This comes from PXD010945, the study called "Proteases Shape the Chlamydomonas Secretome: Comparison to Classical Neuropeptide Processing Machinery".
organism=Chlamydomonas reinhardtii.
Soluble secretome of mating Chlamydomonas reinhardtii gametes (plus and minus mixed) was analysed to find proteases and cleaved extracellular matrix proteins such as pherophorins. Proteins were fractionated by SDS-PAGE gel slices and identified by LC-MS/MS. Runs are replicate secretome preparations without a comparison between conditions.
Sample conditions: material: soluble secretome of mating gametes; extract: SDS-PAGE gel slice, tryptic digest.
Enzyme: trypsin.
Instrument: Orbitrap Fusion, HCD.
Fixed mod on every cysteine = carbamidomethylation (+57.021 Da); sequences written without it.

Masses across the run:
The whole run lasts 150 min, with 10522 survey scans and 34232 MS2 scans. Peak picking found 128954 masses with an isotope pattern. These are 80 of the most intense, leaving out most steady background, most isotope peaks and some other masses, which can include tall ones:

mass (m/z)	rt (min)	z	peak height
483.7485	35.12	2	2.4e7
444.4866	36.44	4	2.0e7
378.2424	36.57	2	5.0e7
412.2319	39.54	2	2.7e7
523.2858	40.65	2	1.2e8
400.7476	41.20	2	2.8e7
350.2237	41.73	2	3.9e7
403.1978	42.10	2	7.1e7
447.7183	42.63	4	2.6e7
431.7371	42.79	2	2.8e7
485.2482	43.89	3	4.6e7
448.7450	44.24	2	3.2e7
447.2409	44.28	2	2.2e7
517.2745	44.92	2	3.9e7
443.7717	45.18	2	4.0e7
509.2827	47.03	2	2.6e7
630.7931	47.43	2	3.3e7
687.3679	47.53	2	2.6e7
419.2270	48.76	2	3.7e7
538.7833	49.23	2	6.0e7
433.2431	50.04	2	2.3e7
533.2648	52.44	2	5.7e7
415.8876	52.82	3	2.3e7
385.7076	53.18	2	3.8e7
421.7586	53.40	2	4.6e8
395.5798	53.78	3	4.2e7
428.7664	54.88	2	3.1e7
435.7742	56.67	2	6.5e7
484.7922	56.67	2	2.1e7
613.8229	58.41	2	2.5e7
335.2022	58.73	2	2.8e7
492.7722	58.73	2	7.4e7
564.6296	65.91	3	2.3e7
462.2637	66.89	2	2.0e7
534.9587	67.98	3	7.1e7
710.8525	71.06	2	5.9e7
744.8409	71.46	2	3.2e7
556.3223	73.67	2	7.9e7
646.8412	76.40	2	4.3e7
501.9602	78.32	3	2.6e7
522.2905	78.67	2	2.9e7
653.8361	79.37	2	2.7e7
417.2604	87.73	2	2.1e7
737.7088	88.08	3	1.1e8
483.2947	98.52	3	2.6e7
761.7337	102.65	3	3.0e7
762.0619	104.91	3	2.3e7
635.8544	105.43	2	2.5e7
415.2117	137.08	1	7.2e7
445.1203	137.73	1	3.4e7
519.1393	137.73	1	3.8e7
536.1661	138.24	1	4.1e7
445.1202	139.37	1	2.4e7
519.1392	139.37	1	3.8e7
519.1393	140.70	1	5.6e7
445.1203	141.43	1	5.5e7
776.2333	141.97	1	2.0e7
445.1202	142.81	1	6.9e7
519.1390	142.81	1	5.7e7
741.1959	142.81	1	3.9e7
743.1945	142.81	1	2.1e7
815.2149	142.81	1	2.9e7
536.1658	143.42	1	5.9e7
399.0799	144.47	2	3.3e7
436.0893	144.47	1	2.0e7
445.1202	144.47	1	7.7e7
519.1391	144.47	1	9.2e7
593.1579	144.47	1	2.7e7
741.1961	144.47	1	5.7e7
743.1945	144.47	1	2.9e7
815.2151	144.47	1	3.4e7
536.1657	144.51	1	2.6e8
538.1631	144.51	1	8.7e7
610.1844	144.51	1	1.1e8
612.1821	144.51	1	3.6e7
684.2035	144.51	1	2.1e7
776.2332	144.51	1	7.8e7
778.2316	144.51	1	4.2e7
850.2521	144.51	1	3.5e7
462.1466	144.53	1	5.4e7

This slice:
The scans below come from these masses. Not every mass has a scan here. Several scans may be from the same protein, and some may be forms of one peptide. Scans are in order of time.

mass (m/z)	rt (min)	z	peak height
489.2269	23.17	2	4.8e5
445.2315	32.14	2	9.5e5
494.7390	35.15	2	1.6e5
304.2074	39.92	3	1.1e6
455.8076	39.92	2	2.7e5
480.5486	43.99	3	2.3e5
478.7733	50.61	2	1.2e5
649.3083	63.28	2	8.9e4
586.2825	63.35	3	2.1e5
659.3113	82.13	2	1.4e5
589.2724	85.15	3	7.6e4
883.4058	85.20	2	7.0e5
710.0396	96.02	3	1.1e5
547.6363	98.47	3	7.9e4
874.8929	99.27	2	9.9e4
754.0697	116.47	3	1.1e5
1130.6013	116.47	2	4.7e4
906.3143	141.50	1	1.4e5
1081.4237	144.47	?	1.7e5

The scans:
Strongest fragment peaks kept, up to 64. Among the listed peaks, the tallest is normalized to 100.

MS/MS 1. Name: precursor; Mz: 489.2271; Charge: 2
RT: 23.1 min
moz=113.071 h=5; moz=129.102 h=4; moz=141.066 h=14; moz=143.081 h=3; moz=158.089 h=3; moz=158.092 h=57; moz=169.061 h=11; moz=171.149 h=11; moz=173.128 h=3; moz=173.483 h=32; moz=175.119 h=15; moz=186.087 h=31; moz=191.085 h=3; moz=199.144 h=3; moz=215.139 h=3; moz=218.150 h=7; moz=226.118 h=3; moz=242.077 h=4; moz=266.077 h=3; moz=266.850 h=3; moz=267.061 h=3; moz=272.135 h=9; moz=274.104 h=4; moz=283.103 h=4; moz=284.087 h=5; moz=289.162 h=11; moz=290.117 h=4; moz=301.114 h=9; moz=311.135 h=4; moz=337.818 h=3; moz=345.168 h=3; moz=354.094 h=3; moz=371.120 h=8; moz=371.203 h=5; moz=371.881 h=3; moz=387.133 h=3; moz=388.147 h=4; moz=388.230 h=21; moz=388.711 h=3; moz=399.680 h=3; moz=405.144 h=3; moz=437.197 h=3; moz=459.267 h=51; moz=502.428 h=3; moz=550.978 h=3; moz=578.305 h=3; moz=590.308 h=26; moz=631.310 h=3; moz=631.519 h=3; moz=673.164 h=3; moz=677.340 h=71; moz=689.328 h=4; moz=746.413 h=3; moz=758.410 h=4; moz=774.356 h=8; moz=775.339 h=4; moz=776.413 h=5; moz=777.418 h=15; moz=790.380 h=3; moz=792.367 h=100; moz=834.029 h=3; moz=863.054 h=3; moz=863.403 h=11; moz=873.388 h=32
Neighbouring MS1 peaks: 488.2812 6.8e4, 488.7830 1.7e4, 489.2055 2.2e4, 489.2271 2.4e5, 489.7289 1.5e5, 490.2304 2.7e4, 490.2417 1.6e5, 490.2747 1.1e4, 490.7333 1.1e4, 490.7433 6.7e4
Fragment ions: 175.119 -> y1 +R; 289.162 -> y2 +N; 388.230 -> y3 +V; 459.267 -> y4 +A; 590.308 -> y5 +M; 677.340 -> y6 +S; 792.367 -> y7 +D; 863.403 -> y8 +A; 186.087 -> b2 +NA; 301.114 -> b3 +D; 388.147 -> b4 +S; 272.135 -> y2-NH3; 371.203 -> y3-NH3; 774.356 -> y7-H2O; 775.339 -> y7-NH3; 169.061 -> b2-NH3; 283.103 -> b3-H2O; 284.087 -> b3-NH3; 371.120 -> b4-NH3; 158.092 -> a2; 274.104 -> int ADS; 290.117 -> int SMA; 405.144 -> int ADSM
Suggested sequence: NADSMAVNR, probability 0.99
Protein: dihydropyrimidine dehydrogenase (NADP(+)) (CHLRE_13g578750v5, A0A2K3D064)

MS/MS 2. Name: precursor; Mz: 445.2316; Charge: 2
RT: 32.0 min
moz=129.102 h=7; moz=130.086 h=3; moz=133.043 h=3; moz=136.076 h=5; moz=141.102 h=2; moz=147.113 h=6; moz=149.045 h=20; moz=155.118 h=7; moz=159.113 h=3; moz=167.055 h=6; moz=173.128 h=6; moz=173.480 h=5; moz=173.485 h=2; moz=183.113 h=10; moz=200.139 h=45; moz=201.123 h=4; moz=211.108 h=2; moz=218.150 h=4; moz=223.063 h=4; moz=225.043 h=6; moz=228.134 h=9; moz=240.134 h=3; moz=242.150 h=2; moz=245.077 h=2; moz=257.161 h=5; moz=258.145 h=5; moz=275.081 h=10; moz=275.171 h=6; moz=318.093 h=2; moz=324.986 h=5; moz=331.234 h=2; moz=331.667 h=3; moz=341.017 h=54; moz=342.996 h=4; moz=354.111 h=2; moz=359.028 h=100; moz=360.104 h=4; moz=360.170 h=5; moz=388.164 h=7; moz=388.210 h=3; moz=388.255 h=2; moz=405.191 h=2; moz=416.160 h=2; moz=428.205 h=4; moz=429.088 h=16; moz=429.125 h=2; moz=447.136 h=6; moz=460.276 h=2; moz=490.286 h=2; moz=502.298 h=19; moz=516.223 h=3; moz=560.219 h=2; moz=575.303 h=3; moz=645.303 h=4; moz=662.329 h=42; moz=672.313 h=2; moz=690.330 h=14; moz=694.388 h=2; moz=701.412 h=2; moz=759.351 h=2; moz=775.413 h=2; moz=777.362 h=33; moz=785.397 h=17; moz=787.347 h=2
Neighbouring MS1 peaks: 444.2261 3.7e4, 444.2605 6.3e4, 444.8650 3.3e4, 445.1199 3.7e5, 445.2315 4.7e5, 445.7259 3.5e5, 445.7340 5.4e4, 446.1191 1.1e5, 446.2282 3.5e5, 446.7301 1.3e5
Fragment ions: 147.113 -> y1 +K; 275.171 -> y2 +Q; 388.255 -> y3 +L; 502.298 -> y5 +GG; 662.329 -> y6 +C; 331.667 -> y6++; 775.413 -> y7 +L; 388.210 -> y7++; 228.134 -> b2 +NL; 388.164 -> b3 +C; 129.102 -> y1-H2O; 130.086 -> y1-NH3; 257.161 -> y2-H2O; 258.145 -> y2-NH3; 645.303 -> y6-NH3; 211.108 -> b2-NH3; 200.139 -> a2; 360.170 -> a3; 275.081 -> int CGG; 133.043 -> immonium C(cam)
Suggested sequence: NLCGGLQK, probability 0.99
Protein: dihydropyrimidine dehydrogenase (NADP(+)) (CHLRE_13g578750v5, A0A2K3D064)
Probably mixed in: LSDDEIAK (2+, m/z 445.73): 201.123 -> b2; 218.150 -> y2; 331.234 -> y3; 460.276 -> y4; 560.219 -> b5; 575.303 -> y5; 690.330 -> y6; 777.362 -> y7

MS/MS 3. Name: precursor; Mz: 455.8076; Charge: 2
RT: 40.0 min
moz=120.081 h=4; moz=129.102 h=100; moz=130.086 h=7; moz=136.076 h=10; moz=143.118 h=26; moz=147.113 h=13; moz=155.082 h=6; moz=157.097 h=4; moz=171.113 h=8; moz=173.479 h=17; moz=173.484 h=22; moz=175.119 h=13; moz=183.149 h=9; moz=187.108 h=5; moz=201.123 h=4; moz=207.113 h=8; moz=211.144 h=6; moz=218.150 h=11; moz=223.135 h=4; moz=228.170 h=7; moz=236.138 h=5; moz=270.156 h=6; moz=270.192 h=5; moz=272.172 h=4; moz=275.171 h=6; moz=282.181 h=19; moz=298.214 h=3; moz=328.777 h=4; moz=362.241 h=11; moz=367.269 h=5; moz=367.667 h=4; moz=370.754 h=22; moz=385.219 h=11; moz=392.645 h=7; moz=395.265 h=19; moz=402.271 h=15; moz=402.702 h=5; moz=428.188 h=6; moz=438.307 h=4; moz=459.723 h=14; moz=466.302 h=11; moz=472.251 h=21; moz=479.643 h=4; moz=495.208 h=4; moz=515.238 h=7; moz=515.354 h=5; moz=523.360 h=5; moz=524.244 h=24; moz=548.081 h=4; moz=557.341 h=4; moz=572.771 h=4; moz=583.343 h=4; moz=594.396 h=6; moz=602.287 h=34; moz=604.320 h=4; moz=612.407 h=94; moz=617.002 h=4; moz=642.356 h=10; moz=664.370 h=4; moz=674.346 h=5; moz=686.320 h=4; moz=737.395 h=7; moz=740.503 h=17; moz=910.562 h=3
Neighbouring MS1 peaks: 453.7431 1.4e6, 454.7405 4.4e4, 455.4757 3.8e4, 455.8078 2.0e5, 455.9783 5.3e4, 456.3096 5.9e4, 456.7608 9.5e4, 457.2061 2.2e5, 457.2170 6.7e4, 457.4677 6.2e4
Fragment ions: 147.113 -> y1 +K; 218.150 -> y2 +A; 402.271 -> y4 +AL; 515.354 -> y5 +I; 612.407 -> y6 +P; 740.503 -> y7 +K; 370.754 -> y7++; 171.113 -> b2 +AV; 129.102 -> y1-H2O; 130.086 -> y1-NH3; 201.123 -> y2-NH3; 362.241 -> y7-NH3++; 282.181 -> b3-NH3; 143.118 -> a2; 298.214 -> int IAL; 395.265 -> int PIAL; 438.307 -> int VKPI; 466.302 -> int PIALA
Suggested sequence: AVKPIALAK, probability 0.99
Protein: dihydropyrimidine dehydrogenase (NADP(+)) (CHLRE_13g578750v5, A0A2K3D064)

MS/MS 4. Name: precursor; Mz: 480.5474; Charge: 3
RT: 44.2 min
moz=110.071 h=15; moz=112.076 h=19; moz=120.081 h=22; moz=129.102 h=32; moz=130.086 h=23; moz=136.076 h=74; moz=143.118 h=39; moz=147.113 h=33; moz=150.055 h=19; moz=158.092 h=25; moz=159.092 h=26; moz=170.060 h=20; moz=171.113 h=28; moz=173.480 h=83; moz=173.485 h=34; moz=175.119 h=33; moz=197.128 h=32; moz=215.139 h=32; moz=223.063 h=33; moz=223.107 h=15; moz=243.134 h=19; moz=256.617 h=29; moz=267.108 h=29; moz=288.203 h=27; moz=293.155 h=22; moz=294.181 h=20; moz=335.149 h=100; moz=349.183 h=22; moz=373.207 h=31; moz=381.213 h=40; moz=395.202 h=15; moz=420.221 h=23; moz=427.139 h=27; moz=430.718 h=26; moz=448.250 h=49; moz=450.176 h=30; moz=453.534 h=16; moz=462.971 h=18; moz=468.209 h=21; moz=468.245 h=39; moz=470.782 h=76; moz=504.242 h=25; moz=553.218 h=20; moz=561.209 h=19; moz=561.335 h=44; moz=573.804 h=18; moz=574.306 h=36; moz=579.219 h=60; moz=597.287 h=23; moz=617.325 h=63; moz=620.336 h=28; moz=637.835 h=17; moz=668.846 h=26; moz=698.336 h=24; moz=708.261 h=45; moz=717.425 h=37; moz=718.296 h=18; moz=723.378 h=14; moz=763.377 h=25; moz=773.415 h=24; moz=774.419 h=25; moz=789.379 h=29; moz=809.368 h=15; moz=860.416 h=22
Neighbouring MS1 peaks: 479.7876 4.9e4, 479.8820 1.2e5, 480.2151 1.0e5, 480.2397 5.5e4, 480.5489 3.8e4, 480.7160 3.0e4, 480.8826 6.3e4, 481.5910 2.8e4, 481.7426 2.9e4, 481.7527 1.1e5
Fragment ions: 175.119 -> y1 +R; 335.149 -> y2 +C; 450.176 -> y3 +D; 579.219 -> y4 +E; 708.261 -> y5 +E; 158.092 -> b2++ +WK; 860.416 -> b7; 561.209 -> y4-H2O; 159.092 -> immonium W
Suggested sequence: WKDSLTEEDCR via the M+1 peak, probability 0.99
Protein: Sulfotransferase (CHLRE_09g401960v5, A0A2K3DF43)

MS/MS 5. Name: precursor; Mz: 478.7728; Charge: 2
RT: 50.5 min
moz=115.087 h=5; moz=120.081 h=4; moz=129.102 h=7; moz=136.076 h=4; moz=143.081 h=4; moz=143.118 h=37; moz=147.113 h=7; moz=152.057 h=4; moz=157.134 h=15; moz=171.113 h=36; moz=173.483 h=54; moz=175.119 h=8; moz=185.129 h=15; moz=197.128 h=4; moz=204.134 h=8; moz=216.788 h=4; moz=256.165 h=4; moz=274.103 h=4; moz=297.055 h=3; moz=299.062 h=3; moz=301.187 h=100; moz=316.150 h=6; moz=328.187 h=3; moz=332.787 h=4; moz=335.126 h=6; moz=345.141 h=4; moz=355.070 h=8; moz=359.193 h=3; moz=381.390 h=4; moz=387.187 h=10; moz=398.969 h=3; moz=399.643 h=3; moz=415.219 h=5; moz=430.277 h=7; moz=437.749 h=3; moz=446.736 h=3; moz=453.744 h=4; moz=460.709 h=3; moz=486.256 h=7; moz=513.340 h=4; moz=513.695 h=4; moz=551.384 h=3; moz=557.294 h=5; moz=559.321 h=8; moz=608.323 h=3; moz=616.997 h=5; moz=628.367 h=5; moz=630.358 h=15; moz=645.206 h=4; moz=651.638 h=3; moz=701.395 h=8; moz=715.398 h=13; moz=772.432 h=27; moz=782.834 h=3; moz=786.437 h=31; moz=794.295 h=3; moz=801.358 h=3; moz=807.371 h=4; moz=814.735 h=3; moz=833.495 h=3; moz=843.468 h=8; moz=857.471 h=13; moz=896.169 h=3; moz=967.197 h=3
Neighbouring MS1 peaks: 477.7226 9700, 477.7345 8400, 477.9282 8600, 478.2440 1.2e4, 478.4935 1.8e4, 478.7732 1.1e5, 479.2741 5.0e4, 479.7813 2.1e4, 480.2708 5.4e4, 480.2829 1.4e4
Fragment ions: 147.113 -> y1 +K; 204.134 -> y2 +G; 301.187 -> y3 +P; 513.340 -> y5 +LV; 628.367 -> y6 +D; 715.398 -> y7 +S; 786.437 -> y8 +A; 857.471 -> y9 +A; 171.113 -> b2 +VA; 557.294 -> b6; 129.102 -> y1-H2O; 143.118 -> a2; 115.087 -> int AA-CO; 143.081 -> int AA; 197.128 -> int VP; 274.103 -> int ASD; 316.150 -> int SDL; 328.187 -> int DLV; 345.141 -> int AASD; 387.187 -> int ASDL; 415.219 -> int SDLV
Suggested sequence: VAASDLVPGK, probability 0.99
Protein: protein-histidine N-methyltransferase (CHLRE_08g378250v5, A0A2K3DHU7)
Probably mixed in: LAAAAEAALR (2+, m/z 478.78): 175.119 -> y1; 185.129 -> b2; 256.165 -> b3; 430.277 -> y4; 559.321 -> y5; 630.358 -> y6; 701.395 -> y7; 772.432 -> y8; 843.468 -> y9

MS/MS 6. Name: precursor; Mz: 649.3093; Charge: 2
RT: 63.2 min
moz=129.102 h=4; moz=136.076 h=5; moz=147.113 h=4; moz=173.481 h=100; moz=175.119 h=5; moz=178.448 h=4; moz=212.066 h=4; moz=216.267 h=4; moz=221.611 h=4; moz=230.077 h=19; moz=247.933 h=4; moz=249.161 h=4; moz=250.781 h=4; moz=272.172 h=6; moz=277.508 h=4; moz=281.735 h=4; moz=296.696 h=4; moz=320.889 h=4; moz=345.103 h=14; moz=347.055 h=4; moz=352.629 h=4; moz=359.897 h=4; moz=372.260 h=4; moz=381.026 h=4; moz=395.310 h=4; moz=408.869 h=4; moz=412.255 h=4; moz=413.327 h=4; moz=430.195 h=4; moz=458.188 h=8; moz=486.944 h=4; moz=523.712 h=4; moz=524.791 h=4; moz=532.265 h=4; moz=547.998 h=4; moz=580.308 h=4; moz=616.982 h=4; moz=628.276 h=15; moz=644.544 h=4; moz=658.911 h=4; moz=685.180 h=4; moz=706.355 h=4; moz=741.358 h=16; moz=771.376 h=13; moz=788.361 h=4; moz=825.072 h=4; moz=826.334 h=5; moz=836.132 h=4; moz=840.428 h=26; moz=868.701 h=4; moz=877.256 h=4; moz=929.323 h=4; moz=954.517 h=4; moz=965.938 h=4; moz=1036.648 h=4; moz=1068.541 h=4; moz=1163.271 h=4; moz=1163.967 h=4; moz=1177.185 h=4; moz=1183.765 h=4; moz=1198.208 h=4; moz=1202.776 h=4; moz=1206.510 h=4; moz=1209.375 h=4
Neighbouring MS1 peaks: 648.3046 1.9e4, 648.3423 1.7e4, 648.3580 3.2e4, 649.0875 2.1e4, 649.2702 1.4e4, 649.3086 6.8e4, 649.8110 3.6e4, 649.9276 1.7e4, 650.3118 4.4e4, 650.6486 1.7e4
Fragment ions: 147.113 -> y1 +K; 628.276 -> y5; 741.358 -> y6 +I; 840.428 -> y7 +V; 1068.541 -> y9 +DI; 230.077 -> b2 +ND; 345.103 -> b3 +D; 458.188 -> b4 +I; 129.102 -> y1-H2O; 212.066 -> b2-H2O; 430.195 -> a4; 136.076 -> immonium Y
Suggested sequence: NDDIVICSYAK, probability 0.99
Protein: Sulfotransferase (CHLRE_09g401960v5, A0A2K3DF43)

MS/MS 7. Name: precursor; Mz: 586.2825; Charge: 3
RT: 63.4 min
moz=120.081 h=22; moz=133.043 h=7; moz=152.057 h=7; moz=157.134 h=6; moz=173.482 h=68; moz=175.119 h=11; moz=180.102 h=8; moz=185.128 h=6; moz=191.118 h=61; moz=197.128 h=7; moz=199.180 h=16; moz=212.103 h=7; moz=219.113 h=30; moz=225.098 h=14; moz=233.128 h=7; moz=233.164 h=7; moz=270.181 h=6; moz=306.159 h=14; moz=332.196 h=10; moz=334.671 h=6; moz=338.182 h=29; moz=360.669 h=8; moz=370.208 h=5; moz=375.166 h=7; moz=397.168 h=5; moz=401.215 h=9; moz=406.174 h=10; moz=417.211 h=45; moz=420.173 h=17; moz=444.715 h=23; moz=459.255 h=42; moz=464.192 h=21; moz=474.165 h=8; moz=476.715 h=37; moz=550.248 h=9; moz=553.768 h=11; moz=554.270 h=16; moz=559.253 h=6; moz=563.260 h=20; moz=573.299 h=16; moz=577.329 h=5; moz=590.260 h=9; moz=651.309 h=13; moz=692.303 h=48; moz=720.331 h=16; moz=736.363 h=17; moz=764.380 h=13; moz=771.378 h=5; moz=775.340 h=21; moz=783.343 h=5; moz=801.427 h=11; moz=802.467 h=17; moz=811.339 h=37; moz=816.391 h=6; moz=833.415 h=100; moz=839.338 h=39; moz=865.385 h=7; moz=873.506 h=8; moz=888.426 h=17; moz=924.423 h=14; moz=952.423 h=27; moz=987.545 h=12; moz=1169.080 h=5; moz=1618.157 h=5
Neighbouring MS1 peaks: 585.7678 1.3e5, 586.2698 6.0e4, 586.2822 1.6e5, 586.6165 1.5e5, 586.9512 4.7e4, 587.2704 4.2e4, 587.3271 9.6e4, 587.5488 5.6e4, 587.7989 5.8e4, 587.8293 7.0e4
Fragment ions: 459.255 -> y4; 573.299 -> y5 +N; 736.363 -> y6 +Y; 833.415 -> y7 +P; 417.211 -> y7++; 553.768 -> y9++ +CL; 225.098 -> b2 +SH; 338.182 -> b3 +L; 651.309 -> b6 +PTD; 811.339 -> b7 +C; 406.174 -> b7++; 924.423 -> b8 +L; 816.391 -> y7-NH3; 397.168 -> b7-H2O++; 783.343 -> a7; 375.166 -> int PYN; 474.165 -> int PTDC; 133.043 -> immonium C(cam)
Suggested sequence: SHLPTDCLPYNPNTK, probability 0.99
Protein: Sulfotransferase (CHLRE_09g401960v5, A0A2K3DF43)

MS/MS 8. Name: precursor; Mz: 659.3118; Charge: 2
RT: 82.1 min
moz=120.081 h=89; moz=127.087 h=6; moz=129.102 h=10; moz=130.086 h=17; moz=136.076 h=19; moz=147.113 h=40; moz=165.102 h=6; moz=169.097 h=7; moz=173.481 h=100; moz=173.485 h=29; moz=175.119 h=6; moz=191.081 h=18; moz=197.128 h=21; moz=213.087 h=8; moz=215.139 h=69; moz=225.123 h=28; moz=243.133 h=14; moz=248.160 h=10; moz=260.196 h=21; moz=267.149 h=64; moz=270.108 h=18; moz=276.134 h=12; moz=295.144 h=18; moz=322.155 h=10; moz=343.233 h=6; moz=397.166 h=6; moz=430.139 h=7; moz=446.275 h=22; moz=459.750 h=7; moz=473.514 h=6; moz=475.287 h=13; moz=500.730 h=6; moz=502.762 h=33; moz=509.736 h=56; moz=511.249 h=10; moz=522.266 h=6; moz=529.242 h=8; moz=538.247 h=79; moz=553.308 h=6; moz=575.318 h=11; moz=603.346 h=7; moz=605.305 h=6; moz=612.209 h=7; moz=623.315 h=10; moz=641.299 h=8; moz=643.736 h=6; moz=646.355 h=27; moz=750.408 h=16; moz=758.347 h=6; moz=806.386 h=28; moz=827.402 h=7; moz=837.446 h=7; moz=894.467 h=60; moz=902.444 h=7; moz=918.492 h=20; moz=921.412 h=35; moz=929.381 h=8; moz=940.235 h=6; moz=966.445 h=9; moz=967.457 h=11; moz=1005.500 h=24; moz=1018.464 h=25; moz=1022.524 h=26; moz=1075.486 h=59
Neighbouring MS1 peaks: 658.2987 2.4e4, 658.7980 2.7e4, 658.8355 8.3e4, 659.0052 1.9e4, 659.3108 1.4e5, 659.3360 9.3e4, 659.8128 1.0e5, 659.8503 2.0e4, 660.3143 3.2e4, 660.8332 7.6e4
Fragment ions: 147.113 -> y1 +K; 260.196 -> y2 +L; 446.275 -> y3 +W; 575.318 -> y4 +E; 646.355 -> y5 +A; 806.386 -> y6 +C; 921.412 -> y7 +D; 1018.464 -> y8 +P; 509.736 -> y8++; 1075.486 -> y9 +G; 538.247 -> y9++; 243.133 -> b2 +EL; 129.102 -> y1-H2O; 130.086 -> y1-NH3; 500.730 -> y8-H2O++; 529.242 -> y9-H2O++; 225.123 -> b2-H2O; 215.139 -> a2; 213.087 -> int PD; 270.108 -> int GPD; 430.139 -> int GPDC
Suggested sequence: ELGPDCAEWLK, probability 0.99
Protein: Sulfotransferase (CHLRE_09g401960v5, A0A2K3DF43)
Probably mixed in: FFQGSFQNLTK (2+, m/z 658.84): 248.160 -> y2; 295.144 -> b2; 475.287 -> y4; 603.346 -> y5; 750.408 -> y6; 837.446 -> y7; 894.467 -> y8; 1022.524 -> y9

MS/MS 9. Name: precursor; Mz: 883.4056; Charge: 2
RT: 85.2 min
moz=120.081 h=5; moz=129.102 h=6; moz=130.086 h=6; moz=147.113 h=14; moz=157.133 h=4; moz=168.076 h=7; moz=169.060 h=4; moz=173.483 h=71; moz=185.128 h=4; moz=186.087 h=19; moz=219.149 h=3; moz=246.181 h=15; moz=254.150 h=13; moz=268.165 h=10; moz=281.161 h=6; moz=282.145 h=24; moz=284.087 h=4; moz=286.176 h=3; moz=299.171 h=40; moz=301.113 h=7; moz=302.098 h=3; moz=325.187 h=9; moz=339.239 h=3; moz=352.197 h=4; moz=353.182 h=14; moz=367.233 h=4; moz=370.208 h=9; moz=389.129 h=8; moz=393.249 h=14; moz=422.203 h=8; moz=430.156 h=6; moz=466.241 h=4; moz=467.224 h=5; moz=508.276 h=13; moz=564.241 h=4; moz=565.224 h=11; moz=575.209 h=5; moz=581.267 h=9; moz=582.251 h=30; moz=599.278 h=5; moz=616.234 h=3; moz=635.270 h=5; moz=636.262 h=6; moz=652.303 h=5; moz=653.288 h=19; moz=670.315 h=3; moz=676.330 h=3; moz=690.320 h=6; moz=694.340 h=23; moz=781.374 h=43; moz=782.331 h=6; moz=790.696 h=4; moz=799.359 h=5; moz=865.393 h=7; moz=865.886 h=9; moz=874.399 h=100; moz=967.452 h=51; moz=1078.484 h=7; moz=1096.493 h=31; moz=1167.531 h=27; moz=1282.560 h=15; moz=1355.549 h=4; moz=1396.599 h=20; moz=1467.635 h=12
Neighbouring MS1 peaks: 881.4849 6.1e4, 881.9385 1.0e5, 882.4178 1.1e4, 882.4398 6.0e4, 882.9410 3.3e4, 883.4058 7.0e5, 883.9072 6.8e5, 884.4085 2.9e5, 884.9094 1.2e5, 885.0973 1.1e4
Fragment ions: 147.113 -> y1 +K; 246.181 -> y2 +V; 393.249 -> y3 +F; 508.276 -> y4 +D; 694.340 -> y6 +GE; 781.374 -> y7 +S; 967.452 -> y8 +W; 1096.493 -> y9 +E; 1167.531 -> y10 +A; 1282.560 -> y11 +D; 1396.599 -> y12 +N; 1467.635 -> y13 +A; 186.087 -> b2 +QG; 299.171 -> b3 +L; 370.208 -> b4 +A; 599.278 -> b6 +ND; 670.315 -> b7 +A; 799.359 -> b8 +E; 129.102 -> y1-H2O; 130.086 -> y1-NH3; 676.330 -> y6-H2O; 1078.484 -> y9-H2O; 168.076 -> b2-H2O; 169.060 -> b2-NH3; 281.161 -> b3-H2O; 282.145 -> b3-NH3; 352.197 -> b4-H2O; 353.182 -> b4-NH3; 466.241 -> b5-H2O; 467.224 -> b5-NH3; 581.267 -> b6-H2O; 582.251 -> b6-NH3; 652.303 -> b7-H2O; 653.288 -> b7-NH3; 782.331 -> b8-NH3; 1355.549 -> b13-H2O; 874.399 -> precursor-H2O++; 157.133 -> int LA-CO; 185.128 -> int LA; 284.087 -> int GED-H2O; 301.113 -> int AND; 302.098 -> int GED; 389.129 -> int SGED; 430.156 -> int NDAE; 120.081 -> immonium F
Suggested sequence: QGLANDAEWSGEDFVK, probability 0.99
Protein: dihydropyrimidine dehydrogenase (NADP(+)) (CHLRE_13g578750v5, A0A2K3D064)

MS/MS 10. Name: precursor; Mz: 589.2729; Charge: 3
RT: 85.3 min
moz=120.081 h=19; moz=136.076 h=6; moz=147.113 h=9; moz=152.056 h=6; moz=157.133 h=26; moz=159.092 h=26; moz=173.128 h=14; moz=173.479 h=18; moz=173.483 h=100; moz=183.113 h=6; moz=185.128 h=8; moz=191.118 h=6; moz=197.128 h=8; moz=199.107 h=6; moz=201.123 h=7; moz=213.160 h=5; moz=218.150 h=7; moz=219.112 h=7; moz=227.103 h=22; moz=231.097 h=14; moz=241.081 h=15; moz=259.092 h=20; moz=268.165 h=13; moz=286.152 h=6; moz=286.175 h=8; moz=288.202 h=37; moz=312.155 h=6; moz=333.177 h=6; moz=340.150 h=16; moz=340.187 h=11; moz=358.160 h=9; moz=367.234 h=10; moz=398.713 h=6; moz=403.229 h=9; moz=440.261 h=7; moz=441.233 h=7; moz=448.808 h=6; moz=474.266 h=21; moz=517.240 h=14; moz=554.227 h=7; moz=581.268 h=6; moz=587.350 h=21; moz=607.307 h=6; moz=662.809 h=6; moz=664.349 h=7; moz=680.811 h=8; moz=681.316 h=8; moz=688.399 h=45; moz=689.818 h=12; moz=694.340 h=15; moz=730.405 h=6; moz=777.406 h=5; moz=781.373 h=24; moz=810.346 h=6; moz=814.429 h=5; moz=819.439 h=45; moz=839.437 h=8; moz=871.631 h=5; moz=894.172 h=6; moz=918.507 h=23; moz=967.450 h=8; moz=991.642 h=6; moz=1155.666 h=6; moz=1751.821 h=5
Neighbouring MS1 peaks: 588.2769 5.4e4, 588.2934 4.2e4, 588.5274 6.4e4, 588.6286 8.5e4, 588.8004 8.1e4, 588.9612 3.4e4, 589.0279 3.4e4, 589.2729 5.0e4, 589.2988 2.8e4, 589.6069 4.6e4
The same neutral mass as scan 9, at another charge and at about the same time. Recurring here: scan 9's y1, y6, y7 and y8.
Fragment ions: 147.113 -> y1 +K; 197.128 -> y3++ +FV; 694.340 -> y6 +GED; 781.373 -> y7 +S; 967.450 -> y8 +W; 581.268 -> b6-H2O; 120.081 -> immonium F; 159.092 -> immonium W
Suggested sequence: QGLANDAEWSGEDFVK, probability 0.90
Protein: dihydropyrimidine dehydrogenase (NADP(+)) (CHLRE_13g578750v5, A0A2K3D064)

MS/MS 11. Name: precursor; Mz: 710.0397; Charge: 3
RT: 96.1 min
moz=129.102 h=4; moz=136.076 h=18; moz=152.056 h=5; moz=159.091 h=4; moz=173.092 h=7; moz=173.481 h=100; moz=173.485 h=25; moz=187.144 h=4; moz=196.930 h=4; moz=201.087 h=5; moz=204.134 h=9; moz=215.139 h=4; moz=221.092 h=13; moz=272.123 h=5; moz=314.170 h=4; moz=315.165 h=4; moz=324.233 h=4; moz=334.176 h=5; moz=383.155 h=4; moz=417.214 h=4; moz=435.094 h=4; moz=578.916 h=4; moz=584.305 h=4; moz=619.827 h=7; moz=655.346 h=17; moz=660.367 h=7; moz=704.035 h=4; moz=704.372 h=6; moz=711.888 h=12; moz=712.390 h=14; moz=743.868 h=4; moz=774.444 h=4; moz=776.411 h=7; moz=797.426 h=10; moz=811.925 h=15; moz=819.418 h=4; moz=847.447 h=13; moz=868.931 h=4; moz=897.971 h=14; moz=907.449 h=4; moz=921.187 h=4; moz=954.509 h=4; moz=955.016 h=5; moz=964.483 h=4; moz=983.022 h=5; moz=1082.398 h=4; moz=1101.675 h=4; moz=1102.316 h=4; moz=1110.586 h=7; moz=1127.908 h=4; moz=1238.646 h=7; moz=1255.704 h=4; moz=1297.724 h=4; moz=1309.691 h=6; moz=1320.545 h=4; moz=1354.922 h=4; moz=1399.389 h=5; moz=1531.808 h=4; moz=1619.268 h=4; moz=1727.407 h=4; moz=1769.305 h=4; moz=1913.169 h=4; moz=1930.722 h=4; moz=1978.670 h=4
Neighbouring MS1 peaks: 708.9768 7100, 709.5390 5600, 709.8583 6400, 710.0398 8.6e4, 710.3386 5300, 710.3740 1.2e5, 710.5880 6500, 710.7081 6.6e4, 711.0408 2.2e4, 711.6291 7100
Fragment ions: 204.134 -> y2 +GK; 660.367 -> y6; 797.426 -> y7 +H; 1110.586 -> y10 +AEL; 1238.646 -> y12 +GA; 619.827 -> y12++; 1309.691 -> y13 +A; 655.346 -> y13++; 711.888 -> y14++ +L; 776.411 -> y15++ +E; 811.925 -> y16++ +A; 847.447 -> y17++ +A; 897.971 -> y18++ +T; 954.509 -> y19++ +L; 983.022 -> y20++ +G; 221.092 -> b2 +YG; 334.176 -> b3 +L; 819.418 -> b8; 129.102 -> y1-H2O; 315.165 -> y3-NH3; 417.214 -> b4-H2O; 704.035 -> precursor-H2O+++; 173.092 -> int TA; 187.144 -> int LT-CO; 201.087 -> int AE; 215.139 -> int LT; 272.123 -> int AAE; 314.170 -> int AEL; 136.076 -> immonium Y; 704.372 -> precursor-H2O+++ iso1; 712.390 -> y14++ iso1; 955.016 -> y19++ iso1
Suggested sequence: YGLTAAELAGAAELHSQLQGK, probability 0.99
Protein: protein-histidine N-methyltransferase (CHLRE_08g378250v5, A0A2K3DHU7)

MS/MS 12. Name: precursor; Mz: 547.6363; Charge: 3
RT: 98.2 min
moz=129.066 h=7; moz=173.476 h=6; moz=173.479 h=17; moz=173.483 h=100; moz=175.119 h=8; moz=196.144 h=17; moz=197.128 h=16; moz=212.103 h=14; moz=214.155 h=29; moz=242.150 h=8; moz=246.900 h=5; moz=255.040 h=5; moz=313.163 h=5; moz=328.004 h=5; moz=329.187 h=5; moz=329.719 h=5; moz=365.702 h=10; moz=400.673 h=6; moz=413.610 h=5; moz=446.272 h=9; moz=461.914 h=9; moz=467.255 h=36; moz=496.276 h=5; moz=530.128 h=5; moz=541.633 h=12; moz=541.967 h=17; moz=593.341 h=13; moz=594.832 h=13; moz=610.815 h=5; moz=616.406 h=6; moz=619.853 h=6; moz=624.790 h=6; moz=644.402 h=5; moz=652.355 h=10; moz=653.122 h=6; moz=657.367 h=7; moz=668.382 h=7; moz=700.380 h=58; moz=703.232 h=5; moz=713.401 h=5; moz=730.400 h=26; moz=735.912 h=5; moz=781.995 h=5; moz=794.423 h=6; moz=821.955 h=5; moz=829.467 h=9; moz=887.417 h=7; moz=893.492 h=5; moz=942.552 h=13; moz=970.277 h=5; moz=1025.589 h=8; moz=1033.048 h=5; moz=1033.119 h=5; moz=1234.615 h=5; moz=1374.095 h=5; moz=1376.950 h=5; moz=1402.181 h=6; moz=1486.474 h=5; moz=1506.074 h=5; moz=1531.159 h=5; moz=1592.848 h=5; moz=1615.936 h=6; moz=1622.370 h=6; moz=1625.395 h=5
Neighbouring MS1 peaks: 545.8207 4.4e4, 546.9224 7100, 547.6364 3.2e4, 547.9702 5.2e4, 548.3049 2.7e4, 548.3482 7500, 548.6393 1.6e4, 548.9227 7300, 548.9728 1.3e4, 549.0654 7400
Fragment ions: 175.119 -> y1 +R; 446.272 -> y4 +SAL; 593.341 -> y5 +F; 730.400 -> y6 +H; 365.702 -> y6++; 829.467 -> y7 +V; 942.552 -> y8 +L; 594.832 -> y10++ +VM[Oxidation]; 700.380 -> y12++ +PN; 467.255 -> y12+++; 242.150 -> b2 +QL; 1025.589 -> y9-CH4SO; 668.382 -> y12-CH4SO++; 794.423 -> b7-H2O; 893.492 -> b8-H2O; 214.155 -> a2; 541.633 -> precursor-H2O+++; 541.967 -> precursor-H2O+++ iso1
Suggested sequence: QLPNVM[Oxidation]LVHFSALR, probability 0.99
Protein: Sulfotransferase (CHLRE_09g401960v5, A0A2K3DF43)

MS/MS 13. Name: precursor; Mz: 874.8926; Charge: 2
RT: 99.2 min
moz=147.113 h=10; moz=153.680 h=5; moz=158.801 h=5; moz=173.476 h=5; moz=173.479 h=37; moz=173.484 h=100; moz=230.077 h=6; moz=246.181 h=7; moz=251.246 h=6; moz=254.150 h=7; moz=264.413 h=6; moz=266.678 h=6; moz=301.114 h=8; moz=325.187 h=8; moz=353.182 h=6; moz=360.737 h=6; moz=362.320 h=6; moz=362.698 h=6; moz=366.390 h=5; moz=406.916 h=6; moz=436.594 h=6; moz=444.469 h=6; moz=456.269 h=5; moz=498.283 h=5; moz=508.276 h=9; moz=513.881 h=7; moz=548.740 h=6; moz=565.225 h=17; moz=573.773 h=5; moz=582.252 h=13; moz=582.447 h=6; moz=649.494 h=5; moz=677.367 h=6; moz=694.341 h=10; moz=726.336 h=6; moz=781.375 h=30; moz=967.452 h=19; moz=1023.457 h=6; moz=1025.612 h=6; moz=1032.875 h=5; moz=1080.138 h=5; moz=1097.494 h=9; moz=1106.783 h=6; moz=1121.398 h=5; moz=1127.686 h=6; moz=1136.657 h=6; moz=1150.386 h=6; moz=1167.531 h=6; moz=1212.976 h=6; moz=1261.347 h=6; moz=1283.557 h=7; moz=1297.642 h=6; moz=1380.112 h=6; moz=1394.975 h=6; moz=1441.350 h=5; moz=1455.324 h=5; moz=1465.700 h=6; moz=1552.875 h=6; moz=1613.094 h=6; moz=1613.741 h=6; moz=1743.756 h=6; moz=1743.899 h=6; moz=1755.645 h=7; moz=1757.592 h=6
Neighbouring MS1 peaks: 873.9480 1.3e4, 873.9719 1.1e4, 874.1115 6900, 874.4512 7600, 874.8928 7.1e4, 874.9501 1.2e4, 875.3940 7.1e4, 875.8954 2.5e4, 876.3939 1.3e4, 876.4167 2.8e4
Compared with scan 9, the neutral mass is about 17.03 Da lighter. Shared peaks include that scan's y1, y2, y4, y6, y7, y8 and y10. Shifted by that mass: that scan's b4 to 353.182, b6 to 582.252.
Fragment ions: 147.113 -> y1 +K; 246.181 -> y2 +V; 508.276 -> y4 +DF; 694.341 -> y6 +GE; 781.375 -> y7 +S; 967.452 -> y8 +W; 1167.531 -> y10 +AE; 353.182 -> b4; 582.252 -> b6 +ND; 565.225 -> b6-NH3; 254.150 -> a3; 325.187 -> a4; 301.114 -> int AND
Suggested sequence: [Gln->pyro-Glu]-QGLANDAEWSGEDFVK, probability 0.99
Protein: dihydropyrimidine dehydrogenase (NADP(+)) (CHLRE_13g578750v5, A0A2K3D064)

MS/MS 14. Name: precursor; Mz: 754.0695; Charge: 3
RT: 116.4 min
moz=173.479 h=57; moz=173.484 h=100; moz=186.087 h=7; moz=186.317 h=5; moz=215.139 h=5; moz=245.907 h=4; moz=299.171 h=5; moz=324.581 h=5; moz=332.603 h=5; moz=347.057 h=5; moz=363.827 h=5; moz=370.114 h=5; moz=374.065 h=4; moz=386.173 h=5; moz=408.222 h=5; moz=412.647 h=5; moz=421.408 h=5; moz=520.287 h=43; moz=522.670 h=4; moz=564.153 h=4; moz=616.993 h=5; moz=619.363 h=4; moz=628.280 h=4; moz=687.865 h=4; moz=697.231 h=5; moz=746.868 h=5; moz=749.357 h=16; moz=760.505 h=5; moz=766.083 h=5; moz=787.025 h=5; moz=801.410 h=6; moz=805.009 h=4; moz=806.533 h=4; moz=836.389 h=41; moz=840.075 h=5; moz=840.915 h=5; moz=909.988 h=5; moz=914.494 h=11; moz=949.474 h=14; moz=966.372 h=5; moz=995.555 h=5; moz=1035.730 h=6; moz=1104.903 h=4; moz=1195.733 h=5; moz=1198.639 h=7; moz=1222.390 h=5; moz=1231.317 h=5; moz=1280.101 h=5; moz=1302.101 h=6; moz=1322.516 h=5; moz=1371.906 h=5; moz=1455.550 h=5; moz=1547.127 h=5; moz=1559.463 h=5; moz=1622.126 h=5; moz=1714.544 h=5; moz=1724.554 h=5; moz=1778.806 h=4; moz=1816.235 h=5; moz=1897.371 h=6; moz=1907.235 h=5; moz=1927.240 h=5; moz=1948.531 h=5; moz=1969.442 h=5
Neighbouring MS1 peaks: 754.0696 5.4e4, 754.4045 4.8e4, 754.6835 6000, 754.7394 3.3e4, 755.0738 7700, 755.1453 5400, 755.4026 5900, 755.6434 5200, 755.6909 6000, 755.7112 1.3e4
Fragment ions: 520.287 -> y4; 749.357 -> y7 +GGD; 836.389 -> y8 +S; 949.474 -> y9 +I; 801.410 -> b8; 914.494 -> b9 +L; 1198.639 -> b12 +VGQ; 995.555 -> b10-H2O; 299.171 -> int GQL
Suggested sequence: AGTTLTQQLVGQLISGGDPTFR, probability 0.90
Protein: Sulfotransferase (CHLRE_09g401960v5, A0A2K3DF43)

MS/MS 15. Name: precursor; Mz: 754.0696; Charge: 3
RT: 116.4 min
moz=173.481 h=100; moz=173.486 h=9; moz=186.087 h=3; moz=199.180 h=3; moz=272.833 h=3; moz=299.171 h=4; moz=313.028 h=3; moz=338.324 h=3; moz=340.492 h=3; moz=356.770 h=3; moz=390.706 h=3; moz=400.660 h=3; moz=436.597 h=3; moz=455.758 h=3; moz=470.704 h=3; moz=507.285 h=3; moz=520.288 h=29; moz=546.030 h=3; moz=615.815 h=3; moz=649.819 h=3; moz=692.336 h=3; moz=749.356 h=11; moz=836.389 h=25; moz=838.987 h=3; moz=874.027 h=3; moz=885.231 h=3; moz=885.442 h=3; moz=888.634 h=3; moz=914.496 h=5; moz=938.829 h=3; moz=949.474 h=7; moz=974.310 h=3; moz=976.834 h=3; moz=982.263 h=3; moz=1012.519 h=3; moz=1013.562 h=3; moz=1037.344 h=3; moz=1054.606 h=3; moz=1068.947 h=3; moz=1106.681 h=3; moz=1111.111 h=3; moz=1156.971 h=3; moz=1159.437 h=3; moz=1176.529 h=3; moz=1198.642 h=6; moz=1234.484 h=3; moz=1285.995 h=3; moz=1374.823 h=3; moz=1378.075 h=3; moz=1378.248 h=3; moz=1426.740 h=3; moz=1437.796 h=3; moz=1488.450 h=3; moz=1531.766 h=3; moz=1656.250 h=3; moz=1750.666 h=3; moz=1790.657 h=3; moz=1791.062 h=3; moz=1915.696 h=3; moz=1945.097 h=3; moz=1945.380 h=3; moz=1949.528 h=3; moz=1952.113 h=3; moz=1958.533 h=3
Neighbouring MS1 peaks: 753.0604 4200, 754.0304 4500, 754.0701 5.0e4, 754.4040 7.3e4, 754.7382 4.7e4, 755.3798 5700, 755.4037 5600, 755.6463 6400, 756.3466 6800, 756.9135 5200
The same precursor as scan 14 and at about the same time. Shared peaks include scan 14's b9, b12, y4, y7, y8 and y9.
Fragment ions: 520.288 -> y4; 692.336 -> y6 +GD; 749.356 -> y7 +G; 836.389 -> y8 +S; 949.474 -> y9 +I; 914.496 -> b9; 1013.562 -> b10 +V; 1198.642 -> b12 +GQ; 615.815 -> y12-NH3++; 299.171 -> int GQL
Suggested sequence: AGTTLTQQLVGQLISGGDPTFR, probability 0.90
Protein: Sulfotransferase (CHLRE_09g401960v5, A0A2K3DF43)

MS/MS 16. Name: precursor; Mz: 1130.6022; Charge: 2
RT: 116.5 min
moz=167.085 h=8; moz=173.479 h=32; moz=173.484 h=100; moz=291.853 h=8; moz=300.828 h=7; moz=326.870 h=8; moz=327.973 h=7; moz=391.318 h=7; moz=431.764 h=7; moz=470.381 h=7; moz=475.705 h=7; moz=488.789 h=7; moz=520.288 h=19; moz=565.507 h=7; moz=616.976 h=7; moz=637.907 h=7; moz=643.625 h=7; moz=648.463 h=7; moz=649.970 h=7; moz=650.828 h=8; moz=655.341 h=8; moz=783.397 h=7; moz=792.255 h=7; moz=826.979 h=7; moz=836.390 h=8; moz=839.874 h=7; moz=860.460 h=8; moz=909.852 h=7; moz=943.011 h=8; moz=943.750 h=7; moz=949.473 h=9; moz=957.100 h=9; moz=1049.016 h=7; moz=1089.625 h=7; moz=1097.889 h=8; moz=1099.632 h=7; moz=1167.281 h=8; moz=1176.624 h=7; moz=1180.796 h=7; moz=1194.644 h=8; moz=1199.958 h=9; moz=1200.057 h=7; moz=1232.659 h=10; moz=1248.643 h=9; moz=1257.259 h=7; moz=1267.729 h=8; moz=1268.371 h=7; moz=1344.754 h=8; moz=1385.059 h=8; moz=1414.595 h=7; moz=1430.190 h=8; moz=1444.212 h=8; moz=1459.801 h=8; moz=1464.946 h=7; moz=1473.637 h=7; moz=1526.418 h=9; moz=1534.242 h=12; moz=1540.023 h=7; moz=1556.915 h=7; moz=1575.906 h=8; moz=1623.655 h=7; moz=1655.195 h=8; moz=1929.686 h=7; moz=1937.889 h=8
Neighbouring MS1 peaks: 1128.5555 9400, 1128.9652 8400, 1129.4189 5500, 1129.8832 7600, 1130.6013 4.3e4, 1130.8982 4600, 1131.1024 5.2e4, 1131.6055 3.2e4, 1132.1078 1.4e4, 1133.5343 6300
The same neutral mass as scan 15, at another charge and at about the same time. Shared peaks include that scan's y4, y8 and y9.
Fragment ions: 520.288 -> y4; 836.390 -> y8; 949.473 -> y9 +I; 1459.801 -> y14; 655.341 -> b7-H2O; 783.397 -> b8-H2O
Suggested sequence: AGTTLTQQLVGQLISGGDPTFR, probability 0.60
Protein: Sulfotransferase (CHLRE_09g401960v5, A0A2K3DF43), if the peptide is right

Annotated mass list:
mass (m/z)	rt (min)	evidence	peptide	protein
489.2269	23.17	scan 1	NADSMAVNR	dihydropyrimidine dehydrogenase (NADP(+)) (A0A2K3D064)
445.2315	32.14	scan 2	NLCGGLQK	dihydropyrimidine dehydrogenase (NADP(+)) (A0A2K3D064)
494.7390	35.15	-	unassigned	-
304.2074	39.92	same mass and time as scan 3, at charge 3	AVKPIALAK	dihydropyrimidine dehydrogenase (NADP(+)) (A0A2K3D064)
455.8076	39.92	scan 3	AVKPIALAK	dihydropyrimidine dehydrogenase (NADP(+)) (A0A2K3D064)
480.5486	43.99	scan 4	WKDSLTEEDCR via the M+1 peak	Sulfotransferase (A0A2K3DF43)
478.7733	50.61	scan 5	VAASDLVPGK	protein-histidine N-methyltransferase (A0A2K3DHU7)
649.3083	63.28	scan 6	NDDIVICSYAK	Sulfotransferase (A0A2K3DF43)
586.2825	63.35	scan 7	SHLPTDCLPYNPNTK	Sulfotransferase (A0A2K3DF43)
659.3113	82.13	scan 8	ELGPDCAEWLK	Sulfotransferase (A0A2K3DF43)
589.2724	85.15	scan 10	QGLANDAEWSGEDFVK	dihydropyrimidine dehydrogenase (NADP(+)) (A0A2K3D064)
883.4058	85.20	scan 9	QGLANDAEWSGEDFVK	dihydropyrimidine dehydrogenase (NADP(+)) (A0A2K3D064)
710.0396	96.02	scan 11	YGLTAAELAGAAELHSQLQGK	protein-histidine N-methyltransferase (A0A2K3DHU7)
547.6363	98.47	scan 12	QLPNVM[Oxidation]LVHFSALR	Sulfotransferase (A0A2K3DF43)
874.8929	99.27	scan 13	[Gln->pyro-Glu]-QGLANDAEWSGEDFVK	dihydropyrimidine dehydrogenase (NADP(+)) (A0A2K3D064)
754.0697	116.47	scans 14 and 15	AGTTLTQQLVGQLISGGDPTFR	Sulfotransferase (A0A2K3DF43)
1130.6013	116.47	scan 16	AGTTLTQQLVGQLISGGDPTFR (uncertain)	Sulfotransferase (A0A2K3DF43), if the peptide is right
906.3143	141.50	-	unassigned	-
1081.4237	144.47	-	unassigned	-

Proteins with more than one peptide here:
- Scans 1, 2, 3, 9, 10 and 13: 4 peptides of dihydropyrimidine dehydrogenase (NADP(+)) (CHLRE_13g578750v5, A0A2K3D064). These scans cover residues 292-300, 358-365 and 407-431 of its 431 residues.
- Scans 4, 6, 7, 8, 12, 14 and 15: 6 peptides of Sulfotransferase (CHLRE_09g401960v5, A0A2K3DF43). These scans cover residues 27-59, 92-106, 185-198, 264-274 and 283-293 of its 304 residues. Scan 16 may belong here too.
- Scans 5 and 11: 2 peptides of protein-histidine N-methyltransferase (CHLRE_08g378250v5, A0A2K3DHU7). These scans cover residues 79-88 and 110-130 of its 305 residues.